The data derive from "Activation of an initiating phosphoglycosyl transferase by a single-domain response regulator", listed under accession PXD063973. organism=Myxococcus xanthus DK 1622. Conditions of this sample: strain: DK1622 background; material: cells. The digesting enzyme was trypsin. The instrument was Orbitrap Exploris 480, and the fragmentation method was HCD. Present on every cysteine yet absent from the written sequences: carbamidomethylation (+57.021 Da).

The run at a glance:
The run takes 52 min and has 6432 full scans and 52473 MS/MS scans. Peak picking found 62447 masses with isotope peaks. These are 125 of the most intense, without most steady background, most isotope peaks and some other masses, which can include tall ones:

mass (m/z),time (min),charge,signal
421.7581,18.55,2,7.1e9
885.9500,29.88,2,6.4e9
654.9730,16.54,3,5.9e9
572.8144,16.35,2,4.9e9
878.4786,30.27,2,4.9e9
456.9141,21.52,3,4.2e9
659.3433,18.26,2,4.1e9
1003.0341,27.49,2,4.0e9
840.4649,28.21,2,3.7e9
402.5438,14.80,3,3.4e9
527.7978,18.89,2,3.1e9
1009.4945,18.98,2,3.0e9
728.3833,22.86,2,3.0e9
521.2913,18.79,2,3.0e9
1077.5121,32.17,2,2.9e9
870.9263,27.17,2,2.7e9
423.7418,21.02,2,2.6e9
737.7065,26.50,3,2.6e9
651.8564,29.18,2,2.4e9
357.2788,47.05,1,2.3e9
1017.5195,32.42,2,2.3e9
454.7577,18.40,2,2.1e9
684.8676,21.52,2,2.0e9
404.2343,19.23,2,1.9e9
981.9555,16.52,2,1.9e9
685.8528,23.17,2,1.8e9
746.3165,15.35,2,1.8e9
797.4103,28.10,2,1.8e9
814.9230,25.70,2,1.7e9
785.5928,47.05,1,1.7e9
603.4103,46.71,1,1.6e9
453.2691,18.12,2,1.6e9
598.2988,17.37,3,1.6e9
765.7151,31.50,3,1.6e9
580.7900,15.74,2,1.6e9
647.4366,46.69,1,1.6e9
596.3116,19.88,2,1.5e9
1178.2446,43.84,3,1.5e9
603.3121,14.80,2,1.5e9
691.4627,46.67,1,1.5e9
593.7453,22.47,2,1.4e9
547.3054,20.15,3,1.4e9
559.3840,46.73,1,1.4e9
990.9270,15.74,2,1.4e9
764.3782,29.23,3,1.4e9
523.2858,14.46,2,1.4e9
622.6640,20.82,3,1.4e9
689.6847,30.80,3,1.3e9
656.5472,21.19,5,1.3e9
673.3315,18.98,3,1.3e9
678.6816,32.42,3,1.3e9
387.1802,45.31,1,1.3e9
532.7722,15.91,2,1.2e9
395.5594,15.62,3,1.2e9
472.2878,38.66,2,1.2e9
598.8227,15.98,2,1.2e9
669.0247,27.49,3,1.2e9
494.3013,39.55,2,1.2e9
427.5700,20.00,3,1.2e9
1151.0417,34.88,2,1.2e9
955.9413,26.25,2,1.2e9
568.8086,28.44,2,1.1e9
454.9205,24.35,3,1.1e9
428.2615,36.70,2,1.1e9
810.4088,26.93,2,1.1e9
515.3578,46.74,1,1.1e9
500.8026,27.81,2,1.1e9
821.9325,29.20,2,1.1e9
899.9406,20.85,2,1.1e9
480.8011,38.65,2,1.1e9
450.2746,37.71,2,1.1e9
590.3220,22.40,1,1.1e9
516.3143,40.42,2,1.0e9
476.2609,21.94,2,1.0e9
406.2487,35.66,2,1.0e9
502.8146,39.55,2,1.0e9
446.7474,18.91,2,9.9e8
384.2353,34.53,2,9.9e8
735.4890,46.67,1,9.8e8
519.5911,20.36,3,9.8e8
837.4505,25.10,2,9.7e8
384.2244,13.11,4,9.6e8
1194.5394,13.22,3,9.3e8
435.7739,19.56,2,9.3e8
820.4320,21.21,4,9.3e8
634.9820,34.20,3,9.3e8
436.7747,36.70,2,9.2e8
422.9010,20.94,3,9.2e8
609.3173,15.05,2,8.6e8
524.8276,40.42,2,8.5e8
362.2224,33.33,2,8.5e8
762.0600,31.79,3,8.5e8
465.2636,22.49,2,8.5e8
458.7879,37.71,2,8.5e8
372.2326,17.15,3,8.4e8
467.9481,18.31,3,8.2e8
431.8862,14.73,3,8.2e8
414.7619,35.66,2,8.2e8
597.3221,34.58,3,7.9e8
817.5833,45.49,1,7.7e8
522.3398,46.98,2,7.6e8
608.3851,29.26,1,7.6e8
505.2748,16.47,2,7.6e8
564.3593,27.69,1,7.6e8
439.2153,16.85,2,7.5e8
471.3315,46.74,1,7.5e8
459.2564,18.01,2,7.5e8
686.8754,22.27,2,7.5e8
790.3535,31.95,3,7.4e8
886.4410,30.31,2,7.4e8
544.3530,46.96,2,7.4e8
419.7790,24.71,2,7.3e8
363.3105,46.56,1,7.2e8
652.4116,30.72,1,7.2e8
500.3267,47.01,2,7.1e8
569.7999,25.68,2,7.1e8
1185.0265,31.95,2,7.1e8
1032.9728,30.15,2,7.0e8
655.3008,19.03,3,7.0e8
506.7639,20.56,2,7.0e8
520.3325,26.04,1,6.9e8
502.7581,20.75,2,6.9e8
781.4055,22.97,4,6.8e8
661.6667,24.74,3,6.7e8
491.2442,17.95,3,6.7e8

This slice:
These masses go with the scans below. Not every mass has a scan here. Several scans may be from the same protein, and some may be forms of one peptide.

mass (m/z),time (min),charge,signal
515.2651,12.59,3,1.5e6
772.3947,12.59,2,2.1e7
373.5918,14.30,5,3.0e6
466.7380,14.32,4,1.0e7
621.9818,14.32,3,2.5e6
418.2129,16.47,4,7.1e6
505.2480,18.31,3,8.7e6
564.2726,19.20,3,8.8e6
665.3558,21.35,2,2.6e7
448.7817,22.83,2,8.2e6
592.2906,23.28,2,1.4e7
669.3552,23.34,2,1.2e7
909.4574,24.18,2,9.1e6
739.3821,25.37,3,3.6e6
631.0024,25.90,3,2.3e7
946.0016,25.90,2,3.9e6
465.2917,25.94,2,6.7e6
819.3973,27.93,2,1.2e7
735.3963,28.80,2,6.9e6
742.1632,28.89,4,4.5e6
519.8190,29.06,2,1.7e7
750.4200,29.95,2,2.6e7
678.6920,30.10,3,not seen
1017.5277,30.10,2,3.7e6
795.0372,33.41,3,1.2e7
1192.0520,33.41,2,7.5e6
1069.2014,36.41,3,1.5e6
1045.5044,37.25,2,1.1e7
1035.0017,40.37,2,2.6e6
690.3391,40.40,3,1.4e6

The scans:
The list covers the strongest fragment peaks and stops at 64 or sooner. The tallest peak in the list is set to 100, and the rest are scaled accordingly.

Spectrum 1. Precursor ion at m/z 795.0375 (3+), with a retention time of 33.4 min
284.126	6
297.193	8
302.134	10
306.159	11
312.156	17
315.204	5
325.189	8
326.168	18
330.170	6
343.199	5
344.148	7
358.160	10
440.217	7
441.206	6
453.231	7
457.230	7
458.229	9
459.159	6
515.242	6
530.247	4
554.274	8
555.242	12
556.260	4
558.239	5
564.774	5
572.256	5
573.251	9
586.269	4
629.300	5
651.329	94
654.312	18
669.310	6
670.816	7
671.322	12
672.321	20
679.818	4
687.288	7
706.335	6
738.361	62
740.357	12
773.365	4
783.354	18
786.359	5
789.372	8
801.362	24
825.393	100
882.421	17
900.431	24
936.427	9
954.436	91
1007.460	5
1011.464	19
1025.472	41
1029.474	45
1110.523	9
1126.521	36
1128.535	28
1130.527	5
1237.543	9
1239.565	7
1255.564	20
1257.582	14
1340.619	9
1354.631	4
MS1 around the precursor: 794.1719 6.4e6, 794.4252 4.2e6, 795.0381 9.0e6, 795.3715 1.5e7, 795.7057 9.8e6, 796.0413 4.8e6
Leading candidate: AGTLDDVEVEVETAESSPTFMR
Probability correct: 0.99
Other candidates: none found
Annotated peaks: 306.16 y2 | 453.23 y3 | 554.27 y4 | 651.33 y5 | 326.17 y5++ | 738.36 y6 | 825.39 y7 | 954.44 y8 | 1025.47 y9 | 1126.52 y10 | 1255.56 y11 | 1354.63 y12 | 343.20 b4 | 458.23 b5 | 573.25 b6 | 672.32 b7 | 801.36 b8 | 900.43 b9 | 1029.47 b10 | 1128.54 b11 | 1257.58 b12 | 936.43 y8-H2O | 1007.46 y9-H2O | 1237.54 y11-H2O | 669.31 y12-NH3++ | 325.19 b4-H2O | 440.22 b5-H2O | 555.24 b6-H2O | 654.31 b7-H2O | 783.35 b8-H2O | 882.42 b9-H2O | 1011.46 b10-H2O | 1110.52 b11-H2O | 1239.57 b12-H2O | 1340.62 b13-H2O | 315.20 a4 | 773.37 a8 | 284.13 internal-ETA-H2O | 302.13 internal-ETA | 344.15 internal-LDD | 358.16 internal-EVE | 457.23 internal-VEVE

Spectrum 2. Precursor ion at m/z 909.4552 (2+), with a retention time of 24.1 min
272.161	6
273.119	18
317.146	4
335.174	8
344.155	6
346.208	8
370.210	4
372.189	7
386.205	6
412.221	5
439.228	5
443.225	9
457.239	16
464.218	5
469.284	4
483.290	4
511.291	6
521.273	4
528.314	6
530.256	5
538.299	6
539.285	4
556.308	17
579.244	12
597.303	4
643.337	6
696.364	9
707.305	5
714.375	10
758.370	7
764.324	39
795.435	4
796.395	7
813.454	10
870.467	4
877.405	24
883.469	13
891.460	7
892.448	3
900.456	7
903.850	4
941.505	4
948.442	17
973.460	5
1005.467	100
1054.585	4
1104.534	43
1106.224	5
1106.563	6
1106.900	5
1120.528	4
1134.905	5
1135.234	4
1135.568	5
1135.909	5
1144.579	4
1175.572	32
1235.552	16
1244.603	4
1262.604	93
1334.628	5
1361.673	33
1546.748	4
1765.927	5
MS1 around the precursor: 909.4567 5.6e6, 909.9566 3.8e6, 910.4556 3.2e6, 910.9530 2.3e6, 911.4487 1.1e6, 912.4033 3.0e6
Leading candidate: ALSGQVSAVGALGQDEMGK
Probability correct: 0.99
Other candidates: none found
Annotated peaks: 335.17 y3 | 464.22 y4 | 579.24 y5 | 707.31 y6 | 764.32 y7 | 877.41 y8 | 948.44 y9 | 1005.47 y10 | 1104.53 y11 | 1175.57 y12 | 1262.60 y13 | 1361.67 y14 | 1546.75 y16 | 272.16 b3 | 457.24 b5 | 556.31 b6 | 643.34 b7 | 714.38 b8 | 813.45 b9 | 870.47 b10 | 941.51 b11 | 1054.59 b12 | 1244.60 y13-H2O | 439.23 b5-H2O | 538.30 b6-H2O | 539.29 b6-NH3 | 696.36 b8-H2O | 795.44 b9-H2O | 528.31 a6 | 900.46 p-H2O++ | 273.12 internal-SGQ | 370.21 internal-ALGQ | 372.19 internal-SGQV | 386.21 internal-LSGQ

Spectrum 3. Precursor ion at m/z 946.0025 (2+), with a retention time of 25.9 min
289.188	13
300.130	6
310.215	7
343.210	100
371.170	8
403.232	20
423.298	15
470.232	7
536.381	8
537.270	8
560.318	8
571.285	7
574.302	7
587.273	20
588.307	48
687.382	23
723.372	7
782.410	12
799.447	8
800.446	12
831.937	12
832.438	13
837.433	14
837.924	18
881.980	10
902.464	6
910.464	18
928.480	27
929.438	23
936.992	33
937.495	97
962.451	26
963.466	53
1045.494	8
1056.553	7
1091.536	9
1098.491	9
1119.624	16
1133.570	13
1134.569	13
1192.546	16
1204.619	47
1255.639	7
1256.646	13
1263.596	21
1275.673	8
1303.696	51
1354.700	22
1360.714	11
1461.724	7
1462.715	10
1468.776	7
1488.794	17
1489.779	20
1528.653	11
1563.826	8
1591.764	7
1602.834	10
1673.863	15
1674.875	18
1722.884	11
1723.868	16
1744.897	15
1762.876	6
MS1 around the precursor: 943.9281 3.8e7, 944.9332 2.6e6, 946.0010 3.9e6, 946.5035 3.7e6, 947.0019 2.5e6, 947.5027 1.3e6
Leading candidate: EVVSELDRYIVGQNAAK
Probability correct: 0.99
Other candidates: none found
Annotated peaks: 289.19 y3 | 403.23 y4 | 588.31 y6 | 687.38 y7 | 1119.62 y10 | 560.32 y10++ | 1563.83 y14 | 782.41 y14++ | 831.94 y15++ | 928.48 b8 | 1091.54 b9 | 1204.62 b10 | 1303.70 b11 | 1360.71 b12 | 1488.79 b13 | 1602.83 b14 | 1673.86 b15 | 837.43 b15++ | 1744.90 b16 | 571.29 y6-NH3 | 910.46 b8-H2O | 537.27 b9-H2O++ | 936.99 p-H2O++ | 937.50 p-NH3++ | 300.13 internal-GQN | 371.17 internal-GQNA | 832.44 y15++ M+1 | 1674.88 b15 M+1

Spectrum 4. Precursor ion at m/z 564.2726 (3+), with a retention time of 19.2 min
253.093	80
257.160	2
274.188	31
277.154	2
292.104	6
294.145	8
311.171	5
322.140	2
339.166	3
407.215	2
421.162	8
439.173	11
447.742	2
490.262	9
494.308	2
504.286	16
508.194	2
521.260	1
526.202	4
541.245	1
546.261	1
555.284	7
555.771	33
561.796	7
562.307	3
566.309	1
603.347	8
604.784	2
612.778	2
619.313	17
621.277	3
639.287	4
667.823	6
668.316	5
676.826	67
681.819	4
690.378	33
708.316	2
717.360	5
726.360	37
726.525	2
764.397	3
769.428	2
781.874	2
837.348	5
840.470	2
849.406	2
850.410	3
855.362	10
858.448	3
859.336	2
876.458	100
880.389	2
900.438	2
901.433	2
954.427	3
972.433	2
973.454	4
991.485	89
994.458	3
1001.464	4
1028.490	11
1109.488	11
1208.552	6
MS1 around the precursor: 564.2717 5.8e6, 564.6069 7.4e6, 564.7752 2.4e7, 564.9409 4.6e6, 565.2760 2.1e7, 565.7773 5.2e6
Leading candidate: (pyro)-QQVDDDLRDEIHPK
Probability correct: 0.99
Other candidates: none found
Annotated peaks: 494.31 y4 | 447.74 y7++ | 504.29 y8++ | 561.80 y9++ | 619.31 y10++ | 676.83 y11++ | 726.36 y12++ | 339.17 b3 | 667.82 y11-H2O++ | 668.32 y11-NH3++ | 717.36 y12-H2O++ | 781.87 y13-NH3++ | 322.14 b3-NH3 | 311.17 a3
Looks chimeric with: HDWSLSEVR (2+, m/z 564.77): 253.09 b2 | 274.19 y2 | 439.17 b3 | 490.26 y4 | 526.20 b4 | 603.35 y5 | 639.29 b5 | 690.38 y6 | 855.36 b7 | 876.46 y7 | 954.43 b8 | 991.49 y8

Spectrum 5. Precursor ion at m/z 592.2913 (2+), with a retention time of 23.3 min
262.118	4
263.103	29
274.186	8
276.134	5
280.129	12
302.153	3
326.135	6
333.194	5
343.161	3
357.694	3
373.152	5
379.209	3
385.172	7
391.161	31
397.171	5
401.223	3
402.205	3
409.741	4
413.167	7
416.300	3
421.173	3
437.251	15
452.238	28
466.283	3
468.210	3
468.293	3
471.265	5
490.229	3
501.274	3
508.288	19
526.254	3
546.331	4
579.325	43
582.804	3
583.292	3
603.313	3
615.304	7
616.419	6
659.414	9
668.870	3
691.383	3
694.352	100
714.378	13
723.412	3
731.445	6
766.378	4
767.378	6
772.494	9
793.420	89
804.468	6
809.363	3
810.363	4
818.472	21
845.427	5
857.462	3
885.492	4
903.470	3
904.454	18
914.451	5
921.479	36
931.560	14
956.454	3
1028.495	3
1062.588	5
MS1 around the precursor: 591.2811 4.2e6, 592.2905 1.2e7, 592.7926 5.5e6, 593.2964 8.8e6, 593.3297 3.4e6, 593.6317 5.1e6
Leading candidate: DFQVDAAYVR
Probability correct: 0.99
Other candidates: none found
Annotated peaks: 274.19 y2 | 437.25 y3 | 508.29 y4 | 579.33 y5 | 694.35 y6 | 793.42 y7 | 921.48 y8 | 263.10 b2 | 391.16 b3 | 490.23 b4 | 903.47 y8-H2O | 904.45 y8-NH3 | 452.24 y8-H2O++ | 373.15 b3-H2O | 583.29 p-H2O++ | 276.13 internal-FQ | 343.16 internal-QVD | 421.17 internal-DAAY
Looks chimeric with: SDKAVNVMLSDTVLKR (3+, m/z 592.66): 416.30 y3 | 616.42 y5 | 714.38 b7 | 731.45 y6 | 818.47 y7 | 931.56 y8

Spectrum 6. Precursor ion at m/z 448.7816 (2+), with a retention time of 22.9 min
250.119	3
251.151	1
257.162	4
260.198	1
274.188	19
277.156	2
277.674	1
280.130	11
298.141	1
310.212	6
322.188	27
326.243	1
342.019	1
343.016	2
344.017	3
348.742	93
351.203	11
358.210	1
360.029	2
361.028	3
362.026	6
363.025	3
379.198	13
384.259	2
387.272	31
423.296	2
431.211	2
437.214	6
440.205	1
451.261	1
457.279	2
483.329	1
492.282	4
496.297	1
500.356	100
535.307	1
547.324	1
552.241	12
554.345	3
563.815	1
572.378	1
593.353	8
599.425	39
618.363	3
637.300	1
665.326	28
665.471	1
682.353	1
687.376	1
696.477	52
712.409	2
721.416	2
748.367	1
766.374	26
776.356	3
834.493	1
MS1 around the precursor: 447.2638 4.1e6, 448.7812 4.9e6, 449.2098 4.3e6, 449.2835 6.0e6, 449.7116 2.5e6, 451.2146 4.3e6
Leading candidate: EAPVLIVR
Probability correct: 0.99
Other candidates: none found
Annotated peaks: 274.19 y2 | 387.27 y3 | 500.36 y4 | 599.43 y5 | 696.48 y6 | 348.74 y6++ | 384.26 y7++ | 298.14 b3 | 257.16 y2-NH3 | 483.33 y4-NH3 | 280.13 b3-H2O | 379.20 b4-H2O | 492.28 b5-H2O | 310.21 internal-PVL | 326.24 internal-VLI | 423.30 internal-PVLI
Looks chimeric with: LYAYLQPHLAR (3+, m/z 448.92): 277.16 b2 | 496.30 y4 | 593.35 y5 | 721.42 y6 | 834.49 y7

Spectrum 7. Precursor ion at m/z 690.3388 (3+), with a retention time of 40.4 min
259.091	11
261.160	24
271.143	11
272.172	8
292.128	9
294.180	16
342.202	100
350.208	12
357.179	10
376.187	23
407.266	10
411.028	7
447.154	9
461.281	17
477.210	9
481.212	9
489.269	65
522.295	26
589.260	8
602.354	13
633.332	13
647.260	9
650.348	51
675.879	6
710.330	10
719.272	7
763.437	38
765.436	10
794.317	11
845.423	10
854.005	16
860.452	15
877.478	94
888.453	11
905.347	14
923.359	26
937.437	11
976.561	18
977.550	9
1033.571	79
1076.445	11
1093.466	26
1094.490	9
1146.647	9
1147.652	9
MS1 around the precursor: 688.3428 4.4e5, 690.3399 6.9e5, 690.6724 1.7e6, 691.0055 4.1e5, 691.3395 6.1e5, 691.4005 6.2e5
Leading candidate: GFSGQGMEEIGVNLQDLFK
Probability correct: 0.99
Other candidates: none found
Annotated peaks: 294.18 y2 | 407.27 y3 | 522.30 y4 | 650.35 y5 | 763.44 y6 | 877.48 y7 | 976.56 y8 | 1033.57 y9 | 1146.65 y10 | 292.13 b3 | 477.21 b5 | 794.32 b8 | 923.36 b9 | 1093.47 b11 | 633.33 y5-NH3 | 860.45 y7-NH3 | 647.26 b7-H2O | 905.35 b9-H2O | 1076.45 b11-NH3 | 259.09 internal-EE | 261.16 internal-LF | 271.14 internal-GVN | 357.18 internal-LQD | 376.19 internal-DLF | 447.15 internal-GMEE | 1147.65 y10 M+1

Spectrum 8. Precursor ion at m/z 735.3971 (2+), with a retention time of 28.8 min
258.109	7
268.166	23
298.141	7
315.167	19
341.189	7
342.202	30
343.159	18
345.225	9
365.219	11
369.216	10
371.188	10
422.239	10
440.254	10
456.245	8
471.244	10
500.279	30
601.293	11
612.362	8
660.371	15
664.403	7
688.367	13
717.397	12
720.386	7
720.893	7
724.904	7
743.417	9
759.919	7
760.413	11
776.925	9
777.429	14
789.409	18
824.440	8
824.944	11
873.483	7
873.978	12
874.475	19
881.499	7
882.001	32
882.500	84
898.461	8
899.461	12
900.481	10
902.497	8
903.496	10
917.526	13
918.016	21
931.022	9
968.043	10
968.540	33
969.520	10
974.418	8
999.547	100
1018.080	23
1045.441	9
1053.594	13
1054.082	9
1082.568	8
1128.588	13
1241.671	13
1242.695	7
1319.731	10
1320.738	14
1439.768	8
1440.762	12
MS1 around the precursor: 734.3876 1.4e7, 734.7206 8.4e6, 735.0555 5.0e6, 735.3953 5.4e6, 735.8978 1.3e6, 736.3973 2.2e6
Leading candidate: VELEPLTGEDLVR
Probability correct: 0.99
Other candidates: none found
Annotated peaks: 688.37 y6 | 789.41 y7 | 902.50 y8 | 999.55 y9 | 500.28 y9++ | 1128.59 y10 | 1241.67 y11 | 342.20 b3 | 471.24 b4 | 369.22 internal-PLTG

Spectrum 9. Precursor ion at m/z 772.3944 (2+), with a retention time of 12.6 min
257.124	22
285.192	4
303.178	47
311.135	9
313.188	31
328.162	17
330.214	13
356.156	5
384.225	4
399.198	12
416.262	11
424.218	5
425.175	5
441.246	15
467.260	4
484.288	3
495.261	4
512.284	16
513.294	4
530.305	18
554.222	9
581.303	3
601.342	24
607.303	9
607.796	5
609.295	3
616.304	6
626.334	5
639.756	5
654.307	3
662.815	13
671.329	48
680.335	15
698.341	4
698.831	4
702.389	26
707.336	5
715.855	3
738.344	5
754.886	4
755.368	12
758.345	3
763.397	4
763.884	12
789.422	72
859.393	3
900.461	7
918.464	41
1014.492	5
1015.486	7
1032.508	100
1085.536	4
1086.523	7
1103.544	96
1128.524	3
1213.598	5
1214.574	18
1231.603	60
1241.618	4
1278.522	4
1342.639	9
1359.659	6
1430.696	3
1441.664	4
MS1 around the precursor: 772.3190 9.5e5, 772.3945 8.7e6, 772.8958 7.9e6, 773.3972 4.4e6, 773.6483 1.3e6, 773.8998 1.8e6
Leading candidate: IAQQANESTANIGAR
Probability correct: 0.99
Other candidates: none found
Annotated peaks: 303.18 y3 | 416.26 y4 | 530.31 y5 | 601.34 y6 | 702.39 y7 | 789.42 y8 | 918.46 y9 | 1032.51 y10 | 1103.54 y11 | 1231.60 y12 | 616.30 y12++ | 1359.66 y13 | 680.34 y13++ | 1430.70 y14 | 715.86 y14++ | 313.19 b3 | 441.25 b4 | 512.28 b5 | 755.37 b7 | 1014.49 b10 | 1128.52 b11 | 1241.62 b12 | 900.46 y9-H2O | 1015.49 y10-NH3 | 1085.54 y11-H2O | 1086.52 y11-NH3 | 1213.60 y12-H2O | 1214.57 y12-NH3 | 607.30 y12-H2O++ | 607.80 y12-NH3++ | 1342.64 y13-NH3 | 671.33 y13-H2O++ | 707.34 y14-NH3++ | 424.22 b4-NH3 | 495.26 b5-NH3 | 609.30 b6-NH3 | 738.34 b7-NH3 | 285.19 a3 | 484.29 a5 | 763.40 p-H2O++ | 763.88 p-NH3++ | 257.12 internal-QQ | 328.16 internal-AQQ | 399.20 internal-AQQA

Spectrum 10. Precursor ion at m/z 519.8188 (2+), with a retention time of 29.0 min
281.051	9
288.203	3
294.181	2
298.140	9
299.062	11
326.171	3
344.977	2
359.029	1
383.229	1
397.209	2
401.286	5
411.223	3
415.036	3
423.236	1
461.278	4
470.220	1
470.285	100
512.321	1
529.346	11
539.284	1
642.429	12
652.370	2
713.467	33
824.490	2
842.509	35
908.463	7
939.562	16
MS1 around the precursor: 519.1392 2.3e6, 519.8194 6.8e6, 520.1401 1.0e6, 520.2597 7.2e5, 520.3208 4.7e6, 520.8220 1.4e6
Leading candidate: VPEALQLLR
Probability correct: 0.99
Other candidates: none found
Annotated peaks: 288.20 y2 | 401.29 y3 | 529.35 y4 | 642.43 y5 | 713.47 y6 | 842.51 y7 | 939.56 y8 | 470.29 y8++ | 326.17 b3 | 397.21 b4 | 512.32 y4-NH3 | 461.28 y8-H2O++ | 298.14 internal-PEA | 411.22 internal-PEAL | 539.28 internal-PEALQ | 652.37 internal-PEALQL

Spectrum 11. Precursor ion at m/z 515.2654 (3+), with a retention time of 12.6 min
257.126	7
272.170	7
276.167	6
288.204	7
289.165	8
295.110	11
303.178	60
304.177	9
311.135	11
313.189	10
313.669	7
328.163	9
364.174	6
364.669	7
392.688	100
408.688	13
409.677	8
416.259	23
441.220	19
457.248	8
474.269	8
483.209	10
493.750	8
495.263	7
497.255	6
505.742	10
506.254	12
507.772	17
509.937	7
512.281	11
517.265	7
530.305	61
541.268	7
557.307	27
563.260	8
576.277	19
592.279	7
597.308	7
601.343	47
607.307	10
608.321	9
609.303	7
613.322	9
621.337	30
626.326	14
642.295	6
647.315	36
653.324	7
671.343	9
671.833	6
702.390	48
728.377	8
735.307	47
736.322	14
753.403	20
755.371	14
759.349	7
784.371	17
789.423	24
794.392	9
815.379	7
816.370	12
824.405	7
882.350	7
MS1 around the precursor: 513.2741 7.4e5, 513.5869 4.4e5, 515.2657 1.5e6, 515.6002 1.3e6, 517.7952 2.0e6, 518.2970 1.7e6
Same neutral mass as scan 9, in a different charge state and at about the same time. Shared peaks include scan 9's b5, b7, y3, y4, y5, y6, y7 and y8.
Leading candidate: IAQQANESTANIGAR
Probability correct: 0.99
Other candidates: none found
Annotated peaks: 303.18 y3 | 416.26 y4 | 530.31 y5 | 601.34 y6 | 702.39 y7 | 789.42 y8 | 313.19 b3 | 512.28 b5 | 626.33 b6 | 755.37 b7 | 608.32 b6-H2O | 609.30 b6-NH3 | 328.16 internal-AQQ

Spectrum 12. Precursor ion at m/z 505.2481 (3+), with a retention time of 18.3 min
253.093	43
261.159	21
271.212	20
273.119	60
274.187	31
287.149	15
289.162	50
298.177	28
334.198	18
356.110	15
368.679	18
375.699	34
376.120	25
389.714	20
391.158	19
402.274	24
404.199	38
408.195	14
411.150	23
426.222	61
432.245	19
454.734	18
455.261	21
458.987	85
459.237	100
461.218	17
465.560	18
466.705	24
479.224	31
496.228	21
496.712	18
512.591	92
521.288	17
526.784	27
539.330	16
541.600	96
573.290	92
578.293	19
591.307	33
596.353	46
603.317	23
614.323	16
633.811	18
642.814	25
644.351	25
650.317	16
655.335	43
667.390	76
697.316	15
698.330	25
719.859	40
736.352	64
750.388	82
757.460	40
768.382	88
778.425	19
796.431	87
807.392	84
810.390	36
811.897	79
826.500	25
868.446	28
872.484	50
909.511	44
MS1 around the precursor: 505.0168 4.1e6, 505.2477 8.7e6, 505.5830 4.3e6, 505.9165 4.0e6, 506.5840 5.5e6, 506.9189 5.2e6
Leading candidate: TQEDMLEAGHAALK
Probability correct: 0.99
Other candidates: none found
Annotated peaks: 402.27 y4 | 539.33 y5 | 596.35 y6 | 667.39 y7 | 334.20 y7++ | 796.43 y8 | 909.51 y9 | 455.26 y9++ | 578.29 y11++ | 642.81 y12++ | 778.43 y8-H2O | 389.71 y8-H2O++ | 633.81 y12-H2O++ | 698.33 y13-NH3++

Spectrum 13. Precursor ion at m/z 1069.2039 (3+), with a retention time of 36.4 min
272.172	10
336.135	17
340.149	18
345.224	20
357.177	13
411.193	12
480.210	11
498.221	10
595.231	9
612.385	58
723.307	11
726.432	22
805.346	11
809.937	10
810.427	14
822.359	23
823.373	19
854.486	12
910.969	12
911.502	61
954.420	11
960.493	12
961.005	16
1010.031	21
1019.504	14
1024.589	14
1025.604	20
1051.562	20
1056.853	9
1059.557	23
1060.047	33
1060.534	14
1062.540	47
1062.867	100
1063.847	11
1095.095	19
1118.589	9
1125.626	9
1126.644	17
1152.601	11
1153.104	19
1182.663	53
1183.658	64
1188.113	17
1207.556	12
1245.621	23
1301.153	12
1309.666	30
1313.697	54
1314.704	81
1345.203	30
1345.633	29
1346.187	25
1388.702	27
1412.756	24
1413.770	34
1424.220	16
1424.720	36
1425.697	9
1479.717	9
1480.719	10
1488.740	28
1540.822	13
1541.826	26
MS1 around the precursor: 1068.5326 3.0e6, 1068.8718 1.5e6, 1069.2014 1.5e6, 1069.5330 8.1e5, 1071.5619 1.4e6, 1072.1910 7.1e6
Leading candidate: QVEASAQDADAVVVSDYGAGVLGDEVRDVLR via the M+2 peak
Probability correct: 0.90
Other candidates: none found
Annotated peaks: 809.94 y15++ | 910.97 y17++ | 960.49 y18++ | 1010.03 y19++ | 1059.56 y20++ | 1095.10 y21++ | 1152.60 y22++ | 1188.11 y23++ | 1245.62 y24++ | 1309.67 y25++ | 1345.20 y26++ | 1388.70 y27++ | 1424.22 y28++ | 1488.74 y29++ | 357.18 b3 | 1301.15 y25-NH3++ | 1479.72 y29-H2O++ | 340.15 b3-NH3 | 411.19 b4-NH3 | 498.22 b5-NH3 | 1062.54 p-H2O+++ | 1062.87 p-NH3+++ | 1153.10 y22++ M+1 | 1424.72 y28++ M+1

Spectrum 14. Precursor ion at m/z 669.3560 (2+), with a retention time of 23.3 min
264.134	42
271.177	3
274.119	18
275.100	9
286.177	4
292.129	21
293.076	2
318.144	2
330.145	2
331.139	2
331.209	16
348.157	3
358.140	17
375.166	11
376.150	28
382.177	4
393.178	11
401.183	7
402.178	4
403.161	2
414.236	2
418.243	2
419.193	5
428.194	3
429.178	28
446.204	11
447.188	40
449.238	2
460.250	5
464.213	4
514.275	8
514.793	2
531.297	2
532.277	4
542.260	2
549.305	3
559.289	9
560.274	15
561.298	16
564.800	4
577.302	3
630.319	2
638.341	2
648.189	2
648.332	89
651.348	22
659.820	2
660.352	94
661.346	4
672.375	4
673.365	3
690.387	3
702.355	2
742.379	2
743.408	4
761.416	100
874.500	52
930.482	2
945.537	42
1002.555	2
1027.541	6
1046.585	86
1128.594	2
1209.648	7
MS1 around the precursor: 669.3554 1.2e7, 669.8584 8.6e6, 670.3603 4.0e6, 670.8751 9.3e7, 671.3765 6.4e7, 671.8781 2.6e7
Leading candidate: QYTALLSTEGVR
Probability correct: 0.99
Other candidates: none found
Annotated peaks: 331.21 y3 | 460.25 y4 | 561.30 y5 | 648.33 y6 | 761.42 y7 | 874.50 y8 | 945.54 y9 | 1046.59 y10 | 1209.65 y11 | 292.13 b2 | 393.18 b3 | 464.21 b4 | 577.30 b5 | 690.39 b6 | 630.32 y6-H2O | 743.41 y7-H2O | 514.79 y10-H2O++ | 274.12 b2-H2O | 275.10 b2-NH3 | 375.17 b3-H2O | 376.15 b3-NH3 | 446.20 b4-H2O | 447.19 b4-NH3 | 559.29 b5-H2O | 560.27 b5-NH3 | 672.38 b6-H2O | 264.13 a2 | 549.31 a5 | 660.35 p-H2O++ | 286.18 internal-TAL | 449.24 internal-YTAL

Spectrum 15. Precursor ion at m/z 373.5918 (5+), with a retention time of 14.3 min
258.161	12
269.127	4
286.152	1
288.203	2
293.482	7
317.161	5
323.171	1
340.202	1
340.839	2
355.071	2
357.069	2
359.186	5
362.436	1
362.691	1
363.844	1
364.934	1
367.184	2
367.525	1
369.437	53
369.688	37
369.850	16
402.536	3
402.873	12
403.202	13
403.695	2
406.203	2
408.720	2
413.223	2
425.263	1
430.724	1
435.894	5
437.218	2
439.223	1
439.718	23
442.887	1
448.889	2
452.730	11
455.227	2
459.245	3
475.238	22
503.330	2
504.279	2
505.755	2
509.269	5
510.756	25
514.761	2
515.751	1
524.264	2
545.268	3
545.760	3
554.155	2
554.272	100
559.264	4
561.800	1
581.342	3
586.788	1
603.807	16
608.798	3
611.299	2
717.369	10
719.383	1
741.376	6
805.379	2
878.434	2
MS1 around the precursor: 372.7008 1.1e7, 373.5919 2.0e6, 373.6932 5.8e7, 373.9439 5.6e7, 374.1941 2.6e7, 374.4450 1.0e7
Leading candidate: RQQVDDDLRDEIHPK
Probability correct: 0.90
Other candidates: none found
Annotated peaks: 369.69 y6++ | 504.28 y8++ | 561.80 y9++ | 413.22 b3 | 439.22 y7-NH3++ | 717.37 y12-H2O++

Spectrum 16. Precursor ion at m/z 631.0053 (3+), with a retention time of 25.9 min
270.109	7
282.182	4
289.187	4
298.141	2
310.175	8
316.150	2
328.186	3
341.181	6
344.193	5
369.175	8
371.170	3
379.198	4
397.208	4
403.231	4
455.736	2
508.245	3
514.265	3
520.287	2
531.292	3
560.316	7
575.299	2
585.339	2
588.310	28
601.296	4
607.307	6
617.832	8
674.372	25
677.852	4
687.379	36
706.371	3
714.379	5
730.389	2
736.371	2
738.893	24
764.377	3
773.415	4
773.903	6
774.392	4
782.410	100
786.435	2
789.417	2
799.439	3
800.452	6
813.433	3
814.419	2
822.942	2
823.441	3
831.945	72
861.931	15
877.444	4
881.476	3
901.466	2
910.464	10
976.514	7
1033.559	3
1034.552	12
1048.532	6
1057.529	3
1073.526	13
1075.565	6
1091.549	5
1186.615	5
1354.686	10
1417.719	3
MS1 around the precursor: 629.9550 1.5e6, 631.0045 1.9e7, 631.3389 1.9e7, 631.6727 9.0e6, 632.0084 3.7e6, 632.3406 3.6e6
The same neutral mass as scan 3, in a different charge state and at about the same time. Shared peaks include scan 3's y3, y4, y6, y7, y10++, y14++ and y15++.
Leading candidate: EVVSELDRYIVGQNAAK
Probability correct: 0.90
Other candidates: none found
Annotated peaks: 289.19 y3 | 403.23 y4 | 531.29 y5 | 588.31 y6 | 687.38 y7 | 344.19 y7++ | 560.32 y10++ | 617.83 y11++ | 674.37 y12++ | 738.89 y13++ | 782.41 y14++ | 831.95 y15++ | 881.48 y16++ | 328.19 b3 | 514.27 y5-NH3 | 773.90 y14-NH3++ | 822.94 y15-H2O++ | 310.18 b3-H2O | 397.21 b4-H2O | 910.46 b8-H2O | 455.74 b8-H2O++ | 1073.53 b9-H2O | 1186.62 b10-H2O | 736.37 b13-NH3++ | 298.14 internal-VSE-H2O | 316.15 internal-VSE | 371.17 internal-GQNA | 823.44 y15-H2O++ M+1

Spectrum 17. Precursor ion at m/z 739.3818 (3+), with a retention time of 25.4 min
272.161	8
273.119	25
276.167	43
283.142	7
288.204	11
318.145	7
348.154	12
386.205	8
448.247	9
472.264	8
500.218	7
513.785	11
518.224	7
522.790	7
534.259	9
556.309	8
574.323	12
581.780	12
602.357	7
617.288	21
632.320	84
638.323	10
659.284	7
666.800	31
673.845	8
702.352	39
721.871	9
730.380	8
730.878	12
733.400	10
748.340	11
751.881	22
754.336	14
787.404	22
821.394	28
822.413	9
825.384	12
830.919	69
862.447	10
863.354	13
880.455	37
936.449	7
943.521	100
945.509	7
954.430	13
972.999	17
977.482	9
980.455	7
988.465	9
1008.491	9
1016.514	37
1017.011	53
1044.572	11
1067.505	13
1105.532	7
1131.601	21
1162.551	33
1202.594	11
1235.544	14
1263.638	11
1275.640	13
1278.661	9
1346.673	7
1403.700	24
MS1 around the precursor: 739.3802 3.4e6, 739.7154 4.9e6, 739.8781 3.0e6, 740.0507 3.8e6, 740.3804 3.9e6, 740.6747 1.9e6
Against scan 2, this peptide measures about 398.23 Da heavier. The peaks in common include scan 2's b3 and b6. Shifted by that mass: scan 2's y3 to 733.40 (y6 here), y4 to 862.45 (y7 here), y5 to 977.48 (y8 here), y6 to 1105.53 (y9 here), y7 to 1162.55 (y10 here).
Leading candidate: ALSGQVSAVGALGQDEMGKELR
Probability correct: 0.99
Other candidates: none found
Annotated peaks: 288.20 y2 | 602.36 y5 | 733.40 y6 | 862.45 y7 | 977.48 y8 | 1105.53 y9 | 1162.55 y10 | 581.78 y10++ | 1275.64 y11 | 638.32 y11++ | 1346.67 y12 | 673.85 y12++ | 1403.70 y13 | 702.35 y13++ | 751.88 y14++ | 787.40 y15++ | 830.92 y16++ | 880.46 y17++ | 973.00 y19++ | 1016.51 y20++ | 272.16 b3 | 556.31 b6 | 822.41 y16-NH3++ | 273.12 internal-SGQ | 386.21 internal-LSGQ | 1017.01 y20++ M+1

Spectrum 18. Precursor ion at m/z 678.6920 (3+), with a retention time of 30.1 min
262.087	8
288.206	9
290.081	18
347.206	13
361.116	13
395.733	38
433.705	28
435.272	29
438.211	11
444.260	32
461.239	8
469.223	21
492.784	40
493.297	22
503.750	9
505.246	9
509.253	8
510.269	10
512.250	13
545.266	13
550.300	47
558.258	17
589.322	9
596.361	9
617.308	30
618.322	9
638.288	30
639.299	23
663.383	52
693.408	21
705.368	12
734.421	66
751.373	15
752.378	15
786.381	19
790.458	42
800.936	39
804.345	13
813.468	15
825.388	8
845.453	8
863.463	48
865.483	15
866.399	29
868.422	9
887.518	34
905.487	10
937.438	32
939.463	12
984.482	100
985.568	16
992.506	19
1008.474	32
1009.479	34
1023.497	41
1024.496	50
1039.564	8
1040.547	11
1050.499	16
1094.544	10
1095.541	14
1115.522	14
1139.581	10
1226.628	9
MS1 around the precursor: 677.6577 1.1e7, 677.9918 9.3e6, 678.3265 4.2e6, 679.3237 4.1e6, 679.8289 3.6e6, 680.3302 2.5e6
Leading candidate: SSSATPPFGFAPPPPPPVQR
Probability correct: 0.90
Other candidates: none found
Annotated peaks: 596.36 y5 | 693.41 y6 | 347.21 y6++ | 790.46 y7 | 395.73 y7++ | 887.52 y8 | 444.26 y8++ | 492.78 y9++ | 800.94 y15++ | 1050.50 b11
Looks chimeric with: TAHQAEIDAACEAIDFIR (3+, m/z 677.66): 288.21 y2 | 435.27 y3 | 438.21 b4 | 550.30 y4 | 638.29 b6 | 663.38 y5 | 734.42 y6 | 751.37 b7 | 863.46 y7 | 866.40 b8 | 937.44 b9 | 1008.47 b10 | 1023.50 y8

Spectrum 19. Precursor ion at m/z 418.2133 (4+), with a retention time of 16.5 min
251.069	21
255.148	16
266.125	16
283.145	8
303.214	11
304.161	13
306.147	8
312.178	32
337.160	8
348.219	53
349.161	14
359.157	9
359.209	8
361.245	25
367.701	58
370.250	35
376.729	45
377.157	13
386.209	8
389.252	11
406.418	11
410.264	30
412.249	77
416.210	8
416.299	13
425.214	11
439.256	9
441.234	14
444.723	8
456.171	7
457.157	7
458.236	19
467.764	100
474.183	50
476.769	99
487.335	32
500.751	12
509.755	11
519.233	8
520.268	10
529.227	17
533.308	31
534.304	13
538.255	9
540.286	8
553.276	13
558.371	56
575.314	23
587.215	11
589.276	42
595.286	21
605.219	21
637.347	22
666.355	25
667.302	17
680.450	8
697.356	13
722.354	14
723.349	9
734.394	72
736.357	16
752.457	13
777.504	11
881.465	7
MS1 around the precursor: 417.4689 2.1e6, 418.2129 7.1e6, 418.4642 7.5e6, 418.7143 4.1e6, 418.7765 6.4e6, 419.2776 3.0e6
Compared with scan 12, the neutral mass is about 156.10 Da heavier. Moved by the same mass, divided by the ion's charge: that scan's y4 to 558.37 (y5 here), y6 to 752.46 (y7 here), y7++ to 412.25 (y8++ here), y9++ to 533.31 (y10++ here).
Leading candidate: TQEDMLEAGHAALKR
Probability correct: 0.99
Other candidates: none found
Annotated peaks: 303.21 y2 | 416.30 y3 | 487.34 y4 | 558.37 y5 | 348.22 y6++ | 752.46 y7 | 376.73 y7++ | 412.25 y8++ | 476.77 y9++ | 533.31 y10++ | 359.16 b3 | 474.18 b4 | 605.22 b5 | 467.76 y9-H2O++ | 456.17 b4-H2O | 457.16 b4-NH3 | 587.22 b5-H2O | 266.13 internal-AGH | 337.16 internal-AGHA

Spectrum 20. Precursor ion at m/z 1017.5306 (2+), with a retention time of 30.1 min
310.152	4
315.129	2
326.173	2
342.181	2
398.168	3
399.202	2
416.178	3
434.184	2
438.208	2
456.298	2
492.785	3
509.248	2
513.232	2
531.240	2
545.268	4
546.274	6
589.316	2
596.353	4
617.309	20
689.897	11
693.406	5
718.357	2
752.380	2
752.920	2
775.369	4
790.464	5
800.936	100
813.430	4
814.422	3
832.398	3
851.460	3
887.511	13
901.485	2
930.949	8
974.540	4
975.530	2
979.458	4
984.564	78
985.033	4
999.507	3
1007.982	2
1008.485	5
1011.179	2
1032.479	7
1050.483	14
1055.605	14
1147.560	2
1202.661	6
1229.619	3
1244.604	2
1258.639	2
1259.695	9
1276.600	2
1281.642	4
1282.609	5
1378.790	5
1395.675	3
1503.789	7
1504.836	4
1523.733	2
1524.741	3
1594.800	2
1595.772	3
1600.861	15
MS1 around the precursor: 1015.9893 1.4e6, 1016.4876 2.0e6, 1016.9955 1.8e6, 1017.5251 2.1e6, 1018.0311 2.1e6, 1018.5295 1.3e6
The same neutral mass as scan 18, in a different charge state and at about the same time. Recurring here: that scan's b11, y5, y6, y7, y8 and y15++.
Leading candidate: SSSATPPFGFAPPPPPPVQR
Probability correct: 0.99
Other candidates: none found
Annotated peaks: 596.35 y5 | 693.41 y6 | 790.46 y7 | 887.51 y8 | 984.56 y9 | 1055.61 y10 | 1202.66 y11 | 1259.70 y12 | 1503.79 y14 | 1600.86 y15 | 800.94 y15++ | 851.46 y16++ | 434.18 b5 | 531.24 b6 | 775.37 b8 | 832.40 b9 | 979.46 b10 | 1050.48 b11 | 1147.56 b12 | 1244.60 b13 | 315.13 b4-H2O | 416.18 b5-H2O | 513.23 b6-H2O | 1032.48 b11-H2O | 342.18 internal-PPF | 399.20 internal-PPFG | 546.27 internal-PPFGF | 617.31 internal-PPFGFA

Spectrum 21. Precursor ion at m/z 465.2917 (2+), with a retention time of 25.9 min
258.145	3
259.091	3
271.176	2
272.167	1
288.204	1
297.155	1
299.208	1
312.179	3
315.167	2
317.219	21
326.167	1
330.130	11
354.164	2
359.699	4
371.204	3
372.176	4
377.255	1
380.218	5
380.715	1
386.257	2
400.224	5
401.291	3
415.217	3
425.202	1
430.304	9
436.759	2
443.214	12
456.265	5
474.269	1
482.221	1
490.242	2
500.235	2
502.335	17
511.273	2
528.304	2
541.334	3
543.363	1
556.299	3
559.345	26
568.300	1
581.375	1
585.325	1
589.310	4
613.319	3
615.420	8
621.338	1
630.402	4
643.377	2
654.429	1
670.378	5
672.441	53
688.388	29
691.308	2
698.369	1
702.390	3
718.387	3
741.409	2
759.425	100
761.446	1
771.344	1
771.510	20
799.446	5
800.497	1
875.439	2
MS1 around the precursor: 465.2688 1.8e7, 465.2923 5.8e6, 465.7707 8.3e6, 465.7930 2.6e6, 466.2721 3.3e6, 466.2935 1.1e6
Leading candidate: SAVGLTLIR
Probability correct: 0.99
Other candidates: none found
Annotated peaks: 288.20 y2 | 401.29 y3 | 502.34 y4 | 615.42 y5 | 672.44 y6 | 771.51 y7 | 386.26 y7++ | 258.15 b3 | 315.17 b4 | 271.18 y2-NH3 | 299.21 y5-H2O++ | 654.43 y6-H2O | 377.26 y7-H2O++ | 297.16 b4-H2O
Looks chimeric with: GLAEEILGK (2+, m/z 465.27): 317.22 y3 | 430.30 y4 | 500.24 b5 | 559.35 y5 | 613.32 b6 | 688.39 y6 | 759.43 y7

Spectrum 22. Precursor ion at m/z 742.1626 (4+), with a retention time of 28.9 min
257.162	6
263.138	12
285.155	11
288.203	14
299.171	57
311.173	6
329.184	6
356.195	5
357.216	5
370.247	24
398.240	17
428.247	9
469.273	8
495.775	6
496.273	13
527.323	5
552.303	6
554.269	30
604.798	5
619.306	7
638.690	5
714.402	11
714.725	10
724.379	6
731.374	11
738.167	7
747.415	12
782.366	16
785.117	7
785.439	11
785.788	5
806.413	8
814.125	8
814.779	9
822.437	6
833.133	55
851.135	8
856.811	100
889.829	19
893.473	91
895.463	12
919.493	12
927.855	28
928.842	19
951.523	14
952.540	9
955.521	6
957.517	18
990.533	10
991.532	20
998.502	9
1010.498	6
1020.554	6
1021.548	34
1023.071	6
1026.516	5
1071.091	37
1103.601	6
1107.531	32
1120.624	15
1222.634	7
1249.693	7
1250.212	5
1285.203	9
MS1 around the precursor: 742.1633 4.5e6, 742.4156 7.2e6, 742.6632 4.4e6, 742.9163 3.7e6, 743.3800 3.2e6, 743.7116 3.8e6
Leading candidate: LANVAGSLVVQKPGTATVSRDELLEELR
Probability correct: 0.90
Other candidates: none found
Annotated peaks: 288.20 y2 | 893.47 y16++ | 957.52 y17++ | 638.69 y17+++ | 1021.55 y18++ | 1071.09 y19++ | 714.40 y19+++ | 1120.62 y20++ | 747.42 y20+++ | 785.12 y21+++ | 814.13 y22+++ | 833.13 y23+++ | 856.81 y24+++ | 889.83 y25+++ | 927.86 y26+++ | 951.52 y27+++ | 299.17 b3 | 398.24 b4 | 469.27 b5 | 998.50 y8-H2O | 370.25 a4 | 257.16 internal-QK | 285.16 internal-ANV | 329.18 internal-AGSL | 356.20 internal-ANVA | 357.22 internal-GSLV

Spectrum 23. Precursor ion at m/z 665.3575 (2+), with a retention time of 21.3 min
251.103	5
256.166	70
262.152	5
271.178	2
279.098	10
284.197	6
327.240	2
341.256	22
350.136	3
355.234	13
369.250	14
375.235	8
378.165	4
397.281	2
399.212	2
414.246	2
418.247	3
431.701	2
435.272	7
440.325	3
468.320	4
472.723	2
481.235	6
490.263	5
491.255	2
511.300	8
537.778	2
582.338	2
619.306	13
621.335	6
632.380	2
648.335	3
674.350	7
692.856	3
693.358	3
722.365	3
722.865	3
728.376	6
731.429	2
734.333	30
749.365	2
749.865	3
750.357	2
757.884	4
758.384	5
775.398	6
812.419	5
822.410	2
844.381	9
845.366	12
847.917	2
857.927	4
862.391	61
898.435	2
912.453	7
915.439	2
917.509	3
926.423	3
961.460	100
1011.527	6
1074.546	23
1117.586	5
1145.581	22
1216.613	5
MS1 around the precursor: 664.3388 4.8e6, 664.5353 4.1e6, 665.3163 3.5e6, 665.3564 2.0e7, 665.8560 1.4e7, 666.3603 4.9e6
Leading candidate: LAAIVQDEDLSR
Probability correct: 0.90
Other candidates: none found
Annotated peaks: 262.15 y2 | 375.24 y3 | 490.26 y4 | 619.31 y5 | 734.33 y6 | 862.39 y7 | 431.70 y7++ | 961.46 y8 | 481.24 y8++ | 1074.55 y9 | 537.78 y9++ | 1145.58 y10 | 1216.61 y11 | 256.17 b3 | 369.25 b4 | 468.32 b5 | 844.38 y7-H2O | 845.37 y7-NH3 | 472.72 y8-NH3++ | 341.26 a4 | 440.33 a5 | 284.20 internal-AIV | 355.23 internal-AAIV
Looks chimeric with: YDAEAGEFVVHTPTETAR (3+, m/z 664.98): 279.10 b2 | 350.14 b3 | 674.35 y6 | 775.40 y7 | 912.45 y8 | 1011.53 y9

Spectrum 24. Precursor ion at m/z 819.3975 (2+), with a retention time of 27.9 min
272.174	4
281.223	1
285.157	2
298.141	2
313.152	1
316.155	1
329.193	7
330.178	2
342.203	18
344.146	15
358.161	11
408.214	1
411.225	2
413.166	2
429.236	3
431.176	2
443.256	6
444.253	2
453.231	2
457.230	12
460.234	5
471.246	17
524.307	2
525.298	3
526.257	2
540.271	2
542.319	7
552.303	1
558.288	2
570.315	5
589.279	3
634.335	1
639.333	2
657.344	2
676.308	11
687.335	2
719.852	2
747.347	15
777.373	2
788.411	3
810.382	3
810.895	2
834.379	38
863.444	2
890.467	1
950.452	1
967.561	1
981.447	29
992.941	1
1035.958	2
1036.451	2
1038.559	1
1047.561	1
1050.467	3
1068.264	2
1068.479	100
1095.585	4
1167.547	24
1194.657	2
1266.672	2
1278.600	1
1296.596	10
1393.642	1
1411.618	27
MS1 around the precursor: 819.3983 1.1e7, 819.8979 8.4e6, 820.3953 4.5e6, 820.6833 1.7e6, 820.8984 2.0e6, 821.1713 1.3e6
Leading candidate: LLDEVSFSASEMGPR
Probability correct: 0.99
Other candidates: none found
Annotated peaks: 272.17 y2 | 329.19 y3 | 460.23 y4 | 589.28 y5 | 676.31 y6 | 747.35 y7 | 834.38 y8 | 981.45 y9 | 1068.48 y10 | 1167.55 y11 | 1296.60 y12 | 1411.62 y13 | 342.20 b3 | 471.25 b4 | 570.32 b5 | 657.34 b6 | 1050.47 y10-H2O | 453.23 b4-H2O | 552.30 b5-H2O | 639.33 b6-H2O | 542.32 a5 | 344.15 internal-DEV | 358.16 internal-LDE | 431.18 internal-DEVS | 457.23 internal-LDEV

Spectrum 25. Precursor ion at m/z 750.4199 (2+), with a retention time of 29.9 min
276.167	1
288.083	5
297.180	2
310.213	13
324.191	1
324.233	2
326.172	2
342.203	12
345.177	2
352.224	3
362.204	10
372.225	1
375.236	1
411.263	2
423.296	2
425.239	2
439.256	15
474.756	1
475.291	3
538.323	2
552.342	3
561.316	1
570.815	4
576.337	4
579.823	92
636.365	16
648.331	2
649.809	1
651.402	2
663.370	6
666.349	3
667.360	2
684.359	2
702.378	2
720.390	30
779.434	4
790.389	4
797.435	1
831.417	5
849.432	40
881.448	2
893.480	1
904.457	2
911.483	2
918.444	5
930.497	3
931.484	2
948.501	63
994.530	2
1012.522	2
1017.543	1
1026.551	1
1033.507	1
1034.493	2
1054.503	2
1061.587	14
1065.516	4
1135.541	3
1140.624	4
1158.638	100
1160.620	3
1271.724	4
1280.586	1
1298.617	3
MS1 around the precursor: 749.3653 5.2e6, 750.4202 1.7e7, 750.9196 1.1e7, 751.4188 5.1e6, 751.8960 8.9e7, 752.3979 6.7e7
Leading candidate: DILPIVEGSTINTK
Probability correct: 0.99
Other candidates: none found
Annotated peaks: 362.20 y3 | 475.29 y4 | 576.34 y5 | 663.37 y6 | 720.39 y7 | 849.43 y8 | 948.50 y9 | 474.76 y9++ | 1061.59 y10 | 1158.64 y11 | 579.82 y11++ | 1271.72 y12 | 636.37 y12++ | 342.20 b3 | 439.26 b4 | 552.34 b5 | 345.18 y3-NH3 | 702.38 y7-H2O | 831.42 y8-H2O | 930.50 y9-H2O | 1140.62 y11-H2O | 570.82 y11-H2O++ | 324.19 b3-H2O | 411.26 a4 | 310.21 internal-PIV | 423.30 internal-LPIV

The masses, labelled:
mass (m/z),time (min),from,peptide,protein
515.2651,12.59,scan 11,IAQQANESTANIGAR,hslU
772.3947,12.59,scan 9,IAQQANESTANIGAR,hslU
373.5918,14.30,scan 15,RQQVDDDLRDEIHPK,hslU
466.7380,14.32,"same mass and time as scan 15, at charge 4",RQQVDDDLRDEIHPK,hslU
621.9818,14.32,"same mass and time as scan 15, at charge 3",RQQVDDDLRDEIHPK,hslU
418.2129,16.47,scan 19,TQEDMLEAGHAALKR,D-beta-D-heptose 7-phosphate kinase (Q1D3A1)
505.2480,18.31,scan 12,TQEDMLEAGHAALK,D-beta-D-heptose 7-phosphate kinase (Q1D3A1)
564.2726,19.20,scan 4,(pyro)-QQVDDDLRDEIHPK,hslU
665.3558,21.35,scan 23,LAAIVQDEDLSR,hslU
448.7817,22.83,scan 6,EAPVLIVR,D-beta-D-heptose 7-phosphate kinase (Q1D3A1)
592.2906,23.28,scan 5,DFQVDAAYVR,hslU
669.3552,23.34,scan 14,QYTALLSTEGVR,hslU
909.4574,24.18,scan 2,ALSGQVSAVGALGQDEMGK,D-beta-D-heptose 7-phosphate kinase (Q1D3A1)
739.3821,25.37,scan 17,ALSGQVSAVGALGQDEMGKELR,D-beta-D-heptose 7-phosphate kinase (Q1D3A1)
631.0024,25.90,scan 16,EVVSELDRYIVGQNAAK,hslU
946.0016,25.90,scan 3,EVVSELDRYIVGQNAAK,hslU
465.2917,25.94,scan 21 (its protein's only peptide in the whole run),SAVGLTLIR,DoxD-like family protein (Q1D210) (rests on one peptide)
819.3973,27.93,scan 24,LLDEVSFSASEMGPR,hslU
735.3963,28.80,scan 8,VELEPLTGEDLVR,hslU
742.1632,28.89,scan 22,LANVAGSLVVQKPGTATVSRDELLEELR,D-beta-D-heptose 7-phosphate kinase (Q1D3A1)
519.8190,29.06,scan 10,VPEALQLLR,hslU
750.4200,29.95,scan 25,DILPIVEGSTINTK,hslU
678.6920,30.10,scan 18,SSSATPPFGFAPPPPPPVQR,hslU
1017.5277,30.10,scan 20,SSSATPPFGFAPPPPPPVQR,hslU
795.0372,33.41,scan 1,AGTLDDVEVEVETAESSPTFMR,hslU
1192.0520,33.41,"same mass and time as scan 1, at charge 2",AGTLDDVEVEVETAESSPTFMR,hslU
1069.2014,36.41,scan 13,QVEASAQDADAVVVSDYGAGVLGDEVRDVLR via the M+2 peak,D-beta-D-heptose 7-phosphate kinase (Q1D3A1)
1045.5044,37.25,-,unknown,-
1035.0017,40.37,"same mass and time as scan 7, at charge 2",GFSGQGMEEIGVNLQDLFK,hslU
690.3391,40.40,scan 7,GFSGQGMEEIGVNLQDLFK,hslU

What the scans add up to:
- Scans 1, 3, 4, 5, 7, 8, 9, 10, 11, 14, 15, 16, 18, 20, 23, 24 and 25: 14 peptides of ATP-dependent protease ATPase subunit HslU (hslU, Q1D801). These scans cover residues 8-24, 37-51, 142-161, 176-216, 231-239, 296-309, 346-358, 370-381, 395-409, 418-442 and 445-456 of its 459 residues.
- Scans 2, 6, 12, 13, 17, 19 and 22: 7 peptides of D-beta-D-heptose 7-phosphate kinase (MXAN_4710, Q1D3A1). These scans cover residues 38-45, 65-86, 146-176, 219-233 and 298-325 of its 328 residues.